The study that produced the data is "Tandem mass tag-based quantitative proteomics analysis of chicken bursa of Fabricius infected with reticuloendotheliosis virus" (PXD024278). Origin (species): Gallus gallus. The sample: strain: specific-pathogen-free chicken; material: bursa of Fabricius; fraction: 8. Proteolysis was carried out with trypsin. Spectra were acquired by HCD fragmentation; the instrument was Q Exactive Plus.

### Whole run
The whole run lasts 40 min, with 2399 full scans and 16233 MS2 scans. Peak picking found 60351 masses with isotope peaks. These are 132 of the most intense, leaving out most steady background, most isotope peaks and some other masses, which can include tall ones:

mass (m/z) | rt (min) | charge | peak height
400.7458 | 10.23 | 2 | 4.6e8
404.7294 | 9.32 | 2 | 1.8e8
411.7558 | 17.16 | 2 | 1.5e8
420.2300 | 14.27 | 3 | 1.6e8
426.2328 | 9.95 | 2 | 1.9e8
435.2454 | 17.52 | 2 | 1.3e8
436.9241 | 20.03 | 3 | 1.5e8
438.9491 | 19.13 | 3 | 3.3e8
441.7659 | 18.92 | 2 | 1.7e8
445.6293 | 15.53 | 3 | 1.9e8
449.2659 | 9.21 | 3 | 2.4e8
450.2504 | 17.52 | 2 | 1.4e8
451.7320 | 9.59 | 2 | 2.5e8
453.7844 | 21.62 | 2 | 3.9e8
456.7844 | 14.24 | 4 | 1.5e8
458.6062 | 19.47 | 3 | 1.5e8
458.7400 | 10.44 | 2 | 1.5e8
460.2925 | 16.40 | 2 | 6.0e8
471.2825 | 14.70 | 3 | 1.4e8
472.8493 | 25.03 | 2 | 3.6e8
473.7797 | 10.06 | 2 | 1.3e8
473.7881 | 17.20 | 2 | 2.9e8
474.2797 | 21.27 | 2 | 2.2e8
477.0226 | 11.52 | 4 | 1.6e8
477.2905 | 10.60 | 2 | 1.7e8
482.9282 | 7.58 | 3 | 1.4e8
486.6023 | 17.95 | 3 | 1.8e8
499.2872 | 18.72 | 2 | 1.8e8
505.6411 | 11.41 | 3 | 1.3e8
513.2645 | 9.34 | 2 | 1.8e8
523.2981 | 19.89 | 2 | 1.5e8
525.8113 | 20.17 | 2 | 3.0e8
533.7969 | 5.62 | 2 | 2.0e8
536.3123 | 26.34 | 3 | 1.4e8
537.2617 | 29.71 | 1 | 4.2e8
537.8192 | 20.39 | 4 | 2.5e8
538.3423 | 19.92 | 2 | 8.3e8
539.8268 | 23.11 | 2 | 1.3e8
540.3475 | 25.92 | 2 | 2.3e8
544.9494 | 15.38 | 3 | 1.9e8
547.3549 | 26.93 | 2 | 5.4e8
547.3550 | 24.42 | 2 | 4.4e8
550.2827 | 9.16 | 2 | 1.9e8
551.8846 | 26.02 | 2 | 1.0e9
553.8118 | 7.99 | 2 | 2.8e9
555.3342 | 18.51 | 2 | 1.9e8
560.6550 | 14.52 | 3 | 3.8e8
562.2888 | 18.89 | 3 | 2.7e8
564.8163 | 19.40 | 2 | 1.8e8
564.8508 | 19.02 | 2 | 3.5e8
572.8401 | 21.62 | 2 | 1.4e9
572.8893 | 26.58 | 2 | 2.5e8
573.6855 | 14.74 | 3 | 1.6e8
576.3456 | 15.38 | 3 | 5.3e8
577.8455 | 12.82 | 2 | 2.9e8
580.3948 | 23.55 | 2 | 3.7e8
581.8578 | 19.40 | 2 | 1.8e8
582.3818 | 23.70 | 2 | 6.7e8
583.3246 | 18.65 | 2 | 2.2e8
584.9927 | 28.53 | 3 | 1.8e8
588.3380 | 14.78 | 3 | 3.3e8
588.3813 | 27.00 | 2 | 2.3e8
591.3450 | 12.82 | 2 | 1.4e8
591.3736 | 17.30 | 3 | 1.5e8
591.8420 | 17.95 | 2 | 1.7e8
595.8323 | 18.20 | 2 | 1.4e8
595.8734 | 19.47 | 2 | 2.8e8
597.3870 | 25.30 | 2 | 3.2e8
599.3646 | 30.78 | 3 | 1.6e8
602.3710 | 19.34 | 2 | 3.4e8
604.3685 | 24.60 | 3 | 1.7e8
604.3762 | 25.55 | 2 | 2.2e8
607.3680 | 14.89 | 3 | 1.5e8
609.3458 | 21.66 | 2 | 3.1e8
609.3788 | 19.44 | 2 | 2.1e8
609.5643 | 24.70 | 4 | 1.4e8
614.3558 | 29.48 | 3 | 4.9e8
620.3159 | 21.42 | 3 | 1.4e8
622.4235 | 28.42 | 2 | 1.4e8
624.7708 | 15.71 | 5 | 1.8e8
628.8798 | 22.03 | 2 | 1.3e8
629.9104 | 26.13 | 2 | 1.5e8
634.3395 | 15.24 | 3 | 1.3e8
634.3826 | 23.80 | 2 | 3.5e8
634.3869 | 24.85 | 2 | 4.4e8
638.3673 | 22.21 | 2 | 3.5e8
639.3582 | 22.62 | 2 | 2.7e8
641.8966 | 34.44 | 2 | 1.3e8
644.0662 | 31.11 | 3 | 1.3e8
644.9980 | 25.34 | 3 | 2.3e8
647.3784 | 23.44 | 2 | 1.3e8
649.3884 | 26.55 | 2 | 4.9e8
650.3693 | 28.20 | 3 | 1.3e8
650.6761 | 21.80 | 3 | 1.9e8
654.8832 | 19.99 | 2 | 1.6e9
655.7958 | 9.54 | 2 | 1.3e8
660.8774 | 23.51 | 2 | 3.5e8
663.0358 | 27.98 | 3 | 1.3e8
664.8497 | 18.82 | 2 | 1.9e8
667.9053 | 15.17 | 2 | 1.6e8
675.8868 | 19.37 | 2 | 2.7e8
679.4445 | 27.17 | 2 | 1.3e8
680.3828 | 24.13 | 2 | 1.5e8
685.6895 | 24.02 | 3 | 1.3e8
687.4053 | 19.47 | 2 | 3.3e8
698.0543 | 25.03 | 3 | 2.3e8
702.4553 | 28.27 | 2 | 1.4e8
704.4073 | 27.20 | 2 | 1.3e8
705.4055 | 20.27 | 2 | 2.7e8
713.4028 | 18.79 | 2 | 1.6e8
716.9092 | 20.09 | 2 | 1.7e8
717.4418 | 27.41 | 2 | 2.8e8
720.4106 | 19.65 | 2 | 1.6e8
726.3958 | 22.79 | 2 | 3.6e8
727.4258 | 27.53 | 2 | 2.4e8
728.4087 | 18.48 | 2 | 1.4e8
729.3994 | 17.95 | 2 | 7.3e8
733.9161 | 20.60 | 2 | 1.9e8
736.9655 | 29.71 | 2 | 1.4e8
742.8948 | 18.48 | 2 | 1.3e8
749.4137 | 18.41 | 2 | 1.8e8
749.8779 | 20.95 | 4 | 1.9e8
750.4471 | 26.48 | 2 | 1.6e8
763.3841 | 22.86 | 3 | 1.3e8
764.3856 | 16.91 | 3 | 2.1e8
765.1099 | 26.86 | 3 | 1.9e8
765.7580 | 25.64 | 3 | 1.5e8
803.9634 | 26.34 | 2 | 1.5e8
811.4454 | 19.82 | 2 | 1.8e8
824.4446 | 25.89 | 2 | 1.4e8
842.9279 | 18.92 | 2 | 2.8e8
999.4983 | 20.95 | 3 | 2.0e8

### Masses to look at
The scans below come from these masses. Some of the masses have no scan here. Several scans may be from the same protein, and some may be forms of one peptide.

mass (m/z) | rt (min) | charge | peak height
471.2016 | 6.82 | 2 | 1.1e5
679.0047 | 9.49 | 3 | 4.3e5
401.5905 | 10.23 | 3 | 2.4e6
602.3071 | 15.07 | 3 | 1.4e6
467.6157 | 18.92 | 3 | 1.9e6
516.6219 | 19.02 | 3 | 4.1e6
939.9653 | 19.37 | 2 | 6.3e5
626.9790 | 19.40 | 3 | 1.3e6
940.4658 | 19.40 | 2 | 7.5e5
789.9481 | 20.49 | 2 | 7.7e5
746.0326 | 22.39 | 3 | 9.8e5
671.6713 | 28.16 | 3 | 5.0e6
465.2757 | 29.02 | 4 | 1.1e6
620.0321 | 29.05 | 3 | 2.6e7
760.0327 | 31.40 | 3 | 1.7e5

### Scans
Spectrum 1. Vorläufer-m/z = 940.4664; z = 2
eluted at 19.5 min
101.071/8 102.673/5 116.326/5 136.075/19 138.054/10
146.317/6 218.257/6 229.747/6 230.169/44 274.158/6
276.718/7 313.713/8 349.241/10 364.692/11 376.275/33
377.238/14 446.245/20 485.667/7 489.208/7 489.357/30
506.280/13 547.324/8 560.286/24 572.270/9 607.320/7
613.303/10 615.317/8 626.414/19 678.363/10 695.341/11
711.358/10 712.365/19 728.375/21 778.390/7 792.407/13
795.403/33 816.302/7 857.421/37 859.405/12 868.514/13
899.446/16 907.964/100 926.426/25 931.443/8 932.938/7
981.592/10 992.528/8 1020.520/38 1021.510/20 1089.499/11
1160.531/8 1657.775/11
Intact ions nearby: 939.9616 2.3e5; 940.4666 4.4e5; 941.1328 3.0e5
Peaks accounted for:
ion	m/z
y6	615.317
y7 +P	712.365
y8 +M[+15.9949]	859.405
b1 +[+229.1629]-F	377.238
b2 +E	506.280
b3 +T	607.320
b4 +A	678.363
b5 +N	792.407
b7 +LD	1020.520
y7-NH3	695.341
y8-CH4SO	795.403
a1	349.241
prec-CH4SO(2+)	907.964
prec-NH3(2+)	931.443
whole tag	230.169
Proposed peptides:
* [+229.1629]-FETANLDM[+15.9949]PPANASR selected as M+1: 0.95
Source protein: SWAN ribonucleoprotein (Q6XD56)

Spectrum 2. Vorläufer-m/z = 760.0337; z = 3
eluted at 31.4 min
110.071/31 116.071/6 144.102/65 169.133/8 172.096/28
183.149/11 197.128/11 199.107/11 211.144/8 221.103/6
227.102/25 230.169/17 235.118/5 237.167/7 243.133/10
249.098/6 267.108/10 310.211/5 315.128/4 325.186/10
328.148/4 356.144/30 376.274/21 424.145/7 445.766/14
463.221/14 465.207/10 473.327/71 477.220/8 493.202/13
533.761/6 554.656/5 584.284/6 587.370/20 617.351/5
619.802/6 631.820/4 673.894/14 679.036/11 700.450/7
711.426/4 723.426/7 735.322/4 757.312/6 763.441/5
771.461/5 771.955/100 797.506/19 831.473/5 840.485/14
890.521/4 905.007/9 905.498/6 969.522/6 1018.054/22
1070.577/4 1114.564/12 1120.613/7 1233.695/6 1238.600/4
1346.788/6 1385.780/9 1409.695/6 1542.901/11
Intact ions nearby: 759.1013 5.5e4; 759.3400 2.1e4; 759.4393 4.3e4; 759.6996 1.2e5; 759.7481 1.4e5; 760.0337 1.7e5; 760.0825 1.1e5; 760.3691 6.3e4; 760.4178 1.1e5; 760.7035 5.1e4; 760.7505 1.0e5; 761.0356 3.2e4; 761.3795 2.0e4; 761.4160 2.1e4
Peaks accounted for: no assignments
Proposed peptides: no confident match

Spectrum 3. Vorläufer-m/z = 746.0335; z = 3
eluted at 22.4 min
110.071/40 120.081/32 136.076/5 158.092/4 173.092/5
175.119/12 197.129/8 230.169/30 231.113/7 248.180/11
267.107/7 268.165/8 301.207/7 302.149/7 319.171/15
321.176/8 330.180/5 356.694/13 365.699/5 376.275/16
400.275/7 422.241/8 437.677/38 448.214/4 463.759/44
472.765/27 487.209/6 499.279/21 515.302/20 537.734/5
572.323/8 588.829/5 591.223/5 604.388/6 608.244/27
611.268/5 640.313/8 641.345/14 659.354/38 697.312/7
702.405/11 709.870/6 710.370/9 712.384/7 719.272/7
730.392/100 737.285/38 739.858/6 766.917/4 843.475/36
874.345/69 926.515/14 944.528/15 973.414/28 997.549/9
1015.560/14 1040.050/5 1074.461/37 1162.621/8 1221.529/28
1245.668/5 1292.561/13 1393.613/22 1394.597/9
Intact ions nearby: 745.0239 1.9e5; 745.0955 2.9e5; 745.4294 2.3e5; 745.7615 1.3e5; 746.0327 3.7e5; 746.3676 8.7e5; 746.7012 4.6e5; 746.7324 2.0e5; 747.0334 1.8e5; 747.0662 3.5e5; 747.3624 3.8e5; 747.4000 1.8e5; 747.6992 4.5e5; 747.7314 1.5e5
Peaks accounted for:
ion	m/z
y1 +R	175.119
y3 +GS	319.171
y4 +E	448.214
y5 +C[+57.0215]	608.244
y6 +E	737.285
y7 +H	874.345
y7(2+)	437.677
y8 +V	973.414
y8(2+)	487.209
y9 +T	1074.461
y9(2+)	537.734
y10 +F	1221.529
y10(2+)	611.268
y11 +A	1292.561
y12 +T	1393.613
y12(2+)	697.312
b1 +[+229.1629]-A	301.207
b2 +V	400.275
b3 +D	515.302
b4 +G	572.323
b5 +S	659.354
b6 +A	730.392
b7 +I	843.475
b8 +T	944.528
b9 +A	1015.560
b10 +F	1162.621
y1-NH3	158.092
y3-NH3	302.149
y5-NH3	591.223
y6-H2O	719.272
b5-H2O	641.345
b6-H2O	712.384
b8-H2O	926.515
b9-H2O	997.549
b11-H2O	1245.668
int(TA)	173.092
int(HE)	267.107
imm(H)	110.071
imm(F)	120.081
whole tag	230.169
Proposed peptides:
* [+229.1629]-AVDGSAITAFTVHEC[+57.0215]EGSR: 0.99
Source protein: SH3KBP1 binding protein 1 (A0A8V0Y0A2)

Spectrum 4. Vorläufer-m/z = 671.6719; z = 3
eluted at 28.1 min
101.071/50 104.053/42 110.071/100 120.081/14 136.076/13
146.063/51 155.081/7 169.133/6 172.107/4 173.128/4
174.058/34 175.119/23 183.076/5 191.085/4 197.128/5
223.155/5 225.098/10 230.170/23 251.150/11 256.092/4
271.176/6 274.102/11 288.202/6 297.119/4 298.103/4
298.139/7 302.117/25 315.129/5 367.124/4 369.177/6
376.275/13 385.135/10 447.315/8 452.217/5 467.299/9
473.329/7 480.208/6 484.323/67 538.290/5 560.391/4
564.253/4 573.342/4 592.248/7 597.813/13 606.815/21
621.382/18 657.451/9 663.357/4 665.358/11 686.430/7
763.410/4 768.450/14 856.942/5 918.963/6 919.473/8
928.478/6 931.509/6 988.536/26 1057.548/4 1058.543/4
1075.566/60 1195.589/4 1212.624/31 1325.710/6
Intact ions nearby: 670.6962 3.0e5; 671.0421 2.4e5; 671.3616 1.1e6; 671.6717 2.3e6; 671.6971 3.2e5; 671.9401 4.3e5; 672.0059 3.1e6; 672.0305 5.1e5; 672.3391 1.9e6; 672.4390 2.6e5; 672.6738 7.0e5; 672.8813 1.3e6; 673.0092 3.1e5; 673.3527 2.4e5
Peaks accounted for:
ion	m/z
y1 +R	175.119
y2 +L	288.202
y4 +PV	484.323
y5 +H	621.382
y6 +F	768.450
y7 +Y	931.509
y8 +G	988.536
y9 +S	1075.566
y9(2+)	538.290
y10 +H	1212.624
y10(2+)	606.815
y11 +L	1325.710
y11(2+)	663.357
y13(2+) +SL	763.410
b1 +[+42.0106]-M	174.058
b2 +Q	302.117
y2-NH3	271.176
y4-NH3	467.299
y9-H2O	1057.548
y9-NH3	1058.543
y10-NH3	1195.589
y10-H2O(2+)	597.813
a1	146.063
int(PV-CO)	169.133
int(PV)	197.128
int(LH-CO)	223.155
int(HS)	225.098
int(LH)	251.150
int(ADS-H2O)	256.092
int(ADS)	274.102
int(QAD)	315.129
imm(Q)	101.071
imm(M)	104.053
imm(H)	110.071
imm(F)	120.081
imm(Y)	136.076
Proposed peptides:
* [+42.0106]-MQADSLLHSGYFHPVLR: 0.99
Source protein: Delta-aminolevulinic acid dehydratase (HDHD3, A0A8V1AB74)
Likely interfering peptide: [+229.1629]-ETLLPIAK[+229.1629]/2 at m/z 671.94, with y1 376.275, y2 447.315, y3 560.391, b3 573.342, y4 657.451, b4 686.430

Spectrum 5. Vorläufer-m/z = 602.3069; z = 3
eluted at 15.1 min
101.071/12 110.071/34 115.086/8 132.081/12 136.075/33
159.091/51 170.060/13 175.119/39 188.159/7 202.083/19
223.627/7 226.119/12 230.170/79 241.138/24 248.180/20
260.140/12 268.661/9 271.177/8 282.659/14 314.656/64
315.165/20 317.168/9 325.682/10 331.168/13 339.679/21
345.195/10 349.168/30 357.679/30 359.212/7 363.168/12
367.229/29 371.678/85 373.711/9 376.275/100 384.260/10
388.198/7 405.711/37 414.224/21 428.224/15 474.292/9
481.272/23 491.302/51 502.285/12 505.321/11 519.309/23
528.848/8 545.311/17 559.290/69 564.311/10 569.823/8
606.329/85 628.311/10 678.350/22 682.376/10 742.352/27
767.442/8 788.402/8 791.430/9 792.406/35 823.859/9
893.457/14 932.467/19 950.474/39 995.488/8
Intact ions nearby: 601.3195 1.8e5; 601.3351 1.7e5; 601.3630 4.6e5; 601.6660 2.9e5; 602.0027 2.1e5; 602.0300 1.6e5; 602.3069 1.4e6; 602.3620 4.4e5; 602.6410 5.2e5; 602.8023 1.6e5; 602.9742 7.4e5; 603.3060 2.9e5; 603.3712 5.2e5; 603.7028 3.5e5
Peaks accounted for:
ion	m/z
y1 +K[+229.1629]	376.275
y2 +D	491.302
y3 +D	606.329
y4 +W	792.406
y5 +T	893.457
y6 +G	950.474
b1 +[+229.1629]-H	367.229
b2 +N	481.272
b2(2+)	241.138
b3 +M[+15.9949]	628.311
b3(2+)	314.656
b4 +N	742.352
b4(2+)	371.678
b5(2+) +I	428.224
y4-NH3(2+)	388.198
y6-H2O	932.467
b3-CH4SO	564.311
b4-CH4SO	678.350
b4-NH3(2+)	363.168
b5-CH4SO	791.430
b7-H2O	995.488
imm(H)	110.071
imm(W)	159.091
whole tag	230.170
Proposed peptides:
* [+229.1629]-HNM[+15.9949]NIGTWDDK[+229.1629]: 0.99
Source protein: YTH domain-containing family protein (YTHDF3, A0A8V0XFA0)

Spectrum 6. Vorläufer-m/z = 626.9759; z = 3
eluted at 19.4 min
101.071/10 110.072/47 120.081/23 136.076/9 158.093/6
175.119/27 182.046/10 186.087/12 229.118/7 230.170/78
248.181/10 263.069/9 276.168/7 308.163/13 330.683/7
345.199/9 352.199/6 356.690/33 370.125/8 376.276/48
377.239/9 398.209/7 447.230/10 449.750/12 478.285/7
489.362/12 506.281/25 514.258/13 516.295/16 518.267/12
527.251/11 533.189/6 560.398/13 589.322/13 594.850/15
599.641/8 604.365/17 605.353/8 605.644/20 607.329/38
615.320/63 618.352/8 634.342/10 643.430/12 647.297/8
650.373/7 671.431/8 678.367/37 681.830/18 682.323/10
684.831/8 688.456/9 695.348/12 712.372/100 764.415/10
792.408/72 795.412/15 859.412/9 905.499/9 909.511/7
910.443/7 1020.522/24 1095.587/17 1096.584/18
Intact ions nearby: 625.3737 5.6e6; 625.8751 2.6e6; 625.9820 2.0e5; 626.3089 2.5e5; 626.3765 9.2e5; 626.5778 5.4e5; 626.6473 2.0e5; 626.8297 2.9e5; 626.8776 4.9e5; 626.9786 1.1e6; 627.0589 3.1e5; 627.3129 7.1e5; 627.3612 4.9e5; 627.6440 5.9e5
Peaks accounted for:
ion	m/z
y1 +R	175.119
y4 +NAS	447.230
y5 +A	518.267
y6 +P	615.320
y6(2+)	308.163
y7 +P	712.372
y7(2+)	356.690
y8 +M[+15.9949]	859.412
b1 +[+229.1629]-F	377.239
b2 +E	506.281
b3 +T	607.329
b4 +A	678.367
b5 +N	792.408
b6 +L	905.499
b7 +D	1020.522
y1-NH3	158.093
y7-NH3	695.348
y8-CH4SO	795.412
b3-H2O	589.322
a2	478.285
a4	650.373
a5	764.415
prec-CH4SO(3+)	605.644
int(AN)	186.087
int(LD)	229.118
int(DM[+15.9949])	263.069
imm(F)	120.081
whole tag	230.170
Proposed peptides:
* [+229.1629]-FETANLDM[+15.9949]PPANASR: 0.99
Source protein: SWAN ribonucleoprotein (Q6XD56)

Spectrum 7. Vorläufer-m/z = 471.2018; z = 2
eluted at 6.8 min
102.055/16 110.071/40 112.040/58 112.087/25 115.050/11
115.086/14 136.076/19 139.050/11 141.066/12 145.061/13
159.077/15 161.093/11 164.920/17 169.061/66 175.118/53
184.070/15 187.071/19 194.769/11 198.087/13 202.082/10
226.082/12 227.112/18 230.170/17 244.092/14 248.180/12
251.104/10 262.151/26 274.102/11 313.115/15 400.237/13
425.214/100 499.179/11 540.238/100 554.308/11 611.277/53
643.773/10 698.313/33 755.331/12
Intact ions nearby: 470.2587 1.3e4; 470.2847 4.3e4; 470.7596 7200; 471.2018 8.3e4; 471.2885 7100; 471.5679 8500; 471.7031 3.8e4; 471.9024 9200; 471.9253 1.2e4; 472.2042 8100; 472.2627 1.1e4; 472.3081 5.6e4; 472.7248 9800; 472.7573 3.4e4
Peaks accounted for:
ion	m/z
y1 +R	175.118
y2 +S	262.151
y3 +Y	425.214
y4 +D	540.238
y5 +A	611.277
y6 +S	698.313
y7 +G	755.331
b2 +[+42.0106]-SG	187.071
b3 +G	244.092
b2-H2O	169.061
b3-H2O	226.082
b4-H2O	313.115
b6-H2O	499.179
a1	102.055
a2	159.077
int(GG)	115.050
int(GS)	145.061
int(GGS-H2O)	184.070
int(GGS)	202.082
int(YS)	251.104
int(SAD)	274.102
imm(R-NH3)	112.087
imm(Y)	136.076
Proposed peptides:
* [+42.0106]-SGGSADYSR: 0.99
Source protein: Eukaryotic initiation factor 4A-II (EIF4A2, Q8JFP1)

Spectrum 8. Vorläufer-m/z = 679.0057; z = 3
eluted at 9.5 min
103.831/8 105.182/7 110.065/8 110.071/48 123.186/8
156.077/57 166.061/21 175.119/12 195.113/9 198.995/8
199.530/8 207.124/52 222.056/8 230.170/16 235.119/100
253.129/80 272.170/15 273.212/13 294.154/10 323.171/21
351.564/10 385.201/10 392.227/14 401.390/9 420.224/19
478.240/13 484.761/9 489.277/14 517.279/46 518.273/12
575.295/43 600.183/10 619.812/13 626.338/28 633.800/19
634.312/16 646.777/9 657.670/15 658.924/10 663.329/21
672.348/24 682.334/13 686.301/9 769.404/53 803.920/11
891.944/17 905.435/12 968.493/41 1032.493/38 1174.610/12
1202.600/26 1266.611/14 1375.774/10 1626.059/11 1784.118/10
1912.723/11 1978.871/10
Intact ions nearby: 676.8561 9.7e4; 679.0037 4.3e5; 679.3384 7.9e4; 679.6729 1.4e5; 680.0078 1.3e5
Peaks accounted for:
ion	m/z
y1 +H	156.077
y2 +P	253.129
y4 +PQ	478.240
y5 +P	575.295
y6 +P	672.348
y7 +P	769.404
y7(2+)	385.201
b4	663.329
b8	1032.493
b10 +PH	1266.611
b10(2+)	633.800
b11(2+) +P	682.334
b15(2+)	891.944
y2-H2O	235.119
b8-CH4SO	968.493
prec-CH4SO(3+)	657.670
int(PPQ)	323.171
int(PPPQ)	420.224
int(PPPPQ)	517.279
imm(H)	110.071
whole tag	230.170
Proposed peptides:
* [+229.1629]-QTM[+15.9949]GPSGQPHPPPPQPH: 0.99
Source protein: SWAN ribonucleoprotein (Q6XD56)

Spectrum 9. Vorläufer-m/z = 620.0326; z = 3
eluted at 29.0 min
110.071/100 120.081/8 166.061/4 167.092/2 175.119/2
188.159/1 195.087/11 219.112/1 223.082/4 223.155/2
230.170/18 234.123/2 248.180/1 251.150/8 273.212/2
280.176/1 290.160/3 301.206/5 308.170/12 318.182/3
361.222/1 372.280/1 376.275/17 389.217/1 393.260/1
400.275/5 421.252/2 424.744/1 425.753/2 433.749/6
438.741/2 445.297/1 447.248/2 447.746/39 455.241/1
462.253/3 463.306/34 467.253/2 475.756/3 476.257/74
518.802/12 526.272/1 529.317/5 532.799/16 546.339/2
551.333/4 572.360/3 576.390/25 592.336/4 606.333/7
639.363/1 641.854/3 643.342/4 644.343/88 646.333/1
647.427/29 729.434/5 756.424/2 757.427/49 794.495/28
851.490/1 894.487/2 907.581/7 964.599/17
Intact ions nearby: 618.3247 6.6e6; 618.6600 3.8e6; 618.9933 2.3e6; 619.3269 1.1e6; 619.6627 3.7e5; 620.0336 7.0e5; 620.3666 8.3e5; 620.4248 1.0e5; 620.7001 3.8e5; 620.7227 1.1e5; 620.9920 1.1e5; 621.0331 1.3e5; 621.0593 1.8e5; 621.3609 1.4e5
Peaks accounted for:
ion	m/z
y1 +K[+229.1629]	376.275
y2 +S	463.306
y3 +L	576.390
y4 +A	647.427
y5 +F	794.495
y6 +L	907.581
y7 +G	964.599
y8(2+) +H	551.333
b1 +[+229.1629]-A	301.206
b2 +V	400.275
b3 +E	529.317
b4 +D	644.343
b5 +I	757.427
b6 +H	894.487
b6(2+)	447.746
b7(2+) +G	476.257
b8(2+) +L	532.799
b9(2+) +F	606.333
b10(2+) +A	641.854
y2-H2O	445.297
y2-H2O(2+)	223.155
b6-H2O(2+)	438.741
b7-H2O(2+)	467.253
a1	273.212
a2	372.280
a5	729.434
int(HG-CO)	167.092
int(HG)	195.087
int(FA)	219.112
int(IH)	251.150
int(IHG)	308.170
int(GLF)	318.182
int(GLFA)	389.217
int(IHGL)	421.252
int(HGLF)	455.241
imm(H)	110.071
imm(F)	120.081
whole tag	230.170
Proposed peptides:
* [+229.1629]-AVEDIHGLFALSK[+229.1629]: 0.99
Source protein: Eukaryotic translation initiation factor 3 subunit A (EIF3A, A0A8V0XE72)

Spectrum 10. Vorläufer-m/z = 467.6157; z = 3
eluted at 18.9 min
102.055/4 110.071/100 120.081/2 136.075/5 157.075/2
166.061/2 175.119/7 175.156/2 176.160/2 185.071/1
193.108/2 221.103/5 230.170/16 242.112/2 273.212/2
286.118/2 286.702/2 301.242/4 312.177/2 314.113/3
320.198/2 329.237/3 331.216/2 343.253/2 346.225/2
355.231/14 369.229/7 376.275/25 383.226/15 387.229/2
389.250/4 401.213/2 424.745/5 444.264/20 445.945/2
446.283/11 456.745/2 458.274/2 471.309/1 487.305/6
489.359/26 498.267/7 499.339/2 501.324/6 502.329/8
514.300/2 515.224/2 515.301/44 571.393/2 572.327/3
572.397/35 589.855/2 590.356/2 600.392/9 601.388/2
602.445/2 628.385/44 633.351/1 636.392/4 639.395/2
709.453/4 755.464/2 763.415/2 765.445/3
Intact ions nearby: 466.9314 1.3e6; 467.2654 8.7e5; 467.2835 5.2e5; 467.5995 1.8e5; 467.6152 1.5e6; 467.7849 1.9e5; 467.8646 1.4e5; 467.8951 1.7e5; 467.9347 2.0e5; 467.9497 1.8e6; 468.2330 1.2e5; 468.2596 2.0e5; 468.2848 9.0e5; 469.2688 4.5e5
Peaks accounted for:
ion	m/z
y1 +K[+229.1629]	376.275
y2 +L	489.359
y3 +M[+15.9949]	636.392
y4(2+) +H	387.229
b1 +[+229.1629]-V	329.237
b2 +D	444.264
b3 +A	515.301
b4 +I	628.385
b5 +H	765.445
b5(2+)	383.226
b6(2+) +M[+15.9949]	456.745
y3-CH4SO	572.397
y4-CH4SO	709.453
y4-CH4SO(2+)	355.231
a1	301.242
a3	487.305
a4	600.392
prec-CH4SO(3+)	446.283
imm(H)	110.071
whole tag	230.170
Proposed peptides:
* [+229.1629]-VDAIHM[+15.9949]LK[+229.1629]: 0.99
Source protein: SWAN ribonucleoprotein (Q6XD56)

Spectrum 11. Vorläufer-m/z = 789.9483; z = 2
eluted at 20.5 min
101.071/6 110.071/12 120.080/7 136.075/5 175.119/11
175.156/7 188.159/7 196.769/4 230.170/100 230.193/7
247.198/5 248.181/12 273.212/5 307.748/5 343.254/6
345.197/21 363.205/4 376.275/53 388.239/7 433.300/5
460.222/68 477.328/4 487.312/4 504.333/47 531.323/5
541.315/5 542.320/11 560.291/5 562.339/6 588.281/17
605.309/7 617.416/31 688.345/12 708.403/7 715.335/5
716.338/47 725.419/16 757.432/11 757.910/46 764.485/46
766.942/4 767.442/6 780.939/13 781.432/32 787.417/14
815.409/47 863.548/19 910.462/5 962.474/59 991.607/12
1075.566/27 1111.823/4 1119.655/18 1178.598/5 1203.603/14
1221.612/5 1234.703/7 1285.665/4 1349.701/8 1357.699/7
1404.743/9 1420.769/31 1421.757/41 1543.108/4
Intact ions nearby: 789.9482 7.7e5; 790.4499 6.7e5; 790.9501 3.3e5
Peaks accounted for:
ion	m/z
y1 +K[+229.1629]	376.275
y2 +Q	504.333
y3 +I	617.416
y4 +F	764.485
y5 +V	863.548
y6 +Q	991.607
y8 +DQ	1234.703
b1 +[+229.1629]-D	345.197
b2 +D	460.222
b3 +Q	588.281
b4 +Q	716.338
b5 +V	815.409
b6 +F	962.474
b7 +I	1075.566
y2-NH3	487.312
a3	560.291
a4	688.345
a5	787.417
prec-H2O(2+)	780.939
prec-NH3(2+)	781.432
imm(Q)	101.071
imm(F)	120.080
whole tag	230.170
Proposed peptides:
* [+229.1629]-DDQQVFIQK[+229.1629]: 0.99
Source protein: SH3KBP1 binding protein 1 (A0A8V0Y0A2)

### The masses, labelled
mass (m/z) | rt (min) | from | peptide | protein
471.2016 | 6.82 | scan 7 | [+42.0106]-SGGSADYSR | EIF4A2
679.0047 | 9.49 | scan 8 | [+229.1629]-QTM[+15.9949]GPSGQPHPPPPQPH | SWAN ribonucleoprotein (Q6XD56)
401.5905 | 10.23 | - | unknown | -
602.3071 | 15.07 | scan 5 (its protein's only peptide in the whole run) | [+229.1629]-HNM[+15.9949]NIGTWDDK[+229.1629] | YTHDF3 (rests on one peptide)
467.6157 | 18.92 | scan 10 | [+229.1629]-VDAIHM[+15.9949]LK[+229.1629] | SWAN ribonucleoprotein (Q6XD56)
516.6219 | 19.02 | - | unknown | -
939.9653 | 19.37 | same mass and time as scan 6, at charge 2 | [+229.1629]-FETANLDM[+15.9949]PPANASR | SWAN ribonucleoprotein (Q6XD56)
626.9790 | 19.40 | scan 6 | [+229.1629]-FETANLDM[+15.9949]PPANASR | SWAN ribonucleoprotein (Q6XD56)
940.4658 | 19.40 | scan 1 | [+229.1629]-FETANLDM[+15.9949]PPANASR selected as M+1 | SWAN ribonucleoprotein (Q6XD56)
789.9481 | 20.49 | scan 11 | [+229.1629]-DDQQVFIQK[+229.1629] | SH3KBP1 binding protein 1 (A0A8V0Y0A2)
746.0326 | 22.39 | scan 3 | [+229.1629]-AVDGSAITAFTVHEC[+57.0215]EGSR | SH3KBP1 binding protein 1 (A0A8V0Y0A2)
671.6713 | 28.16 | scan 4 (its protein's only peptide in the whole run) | [+42.0106]-MQADSLLHSGYFHPVLR | HDHD3 (rests on one peptide)
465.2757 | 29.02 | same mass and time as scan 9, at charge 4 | [+229.1629]-AVEDIHGLFALSK[+229.1629] | EIF3A
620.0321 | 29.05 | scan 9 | [+229.1629]-AVEDIHGLFALSK[+229.1629] | EIF3A
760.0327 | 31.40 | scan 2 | unknown | -

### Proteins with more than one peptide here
- Scans 1, 6, 8 and 10: 3 peptides of SWAN ribonucleoprotein (Q6XD56). These scans cover residues 90-104, 329-336 and 393-409 of its 887 residues.
- Scans 3 and 11: 2 peptides of SH3KBP1 binding protein 1 (A0A8V0Y0A2). These scans cover residues 424-432 and 456-474 of its 610 residues.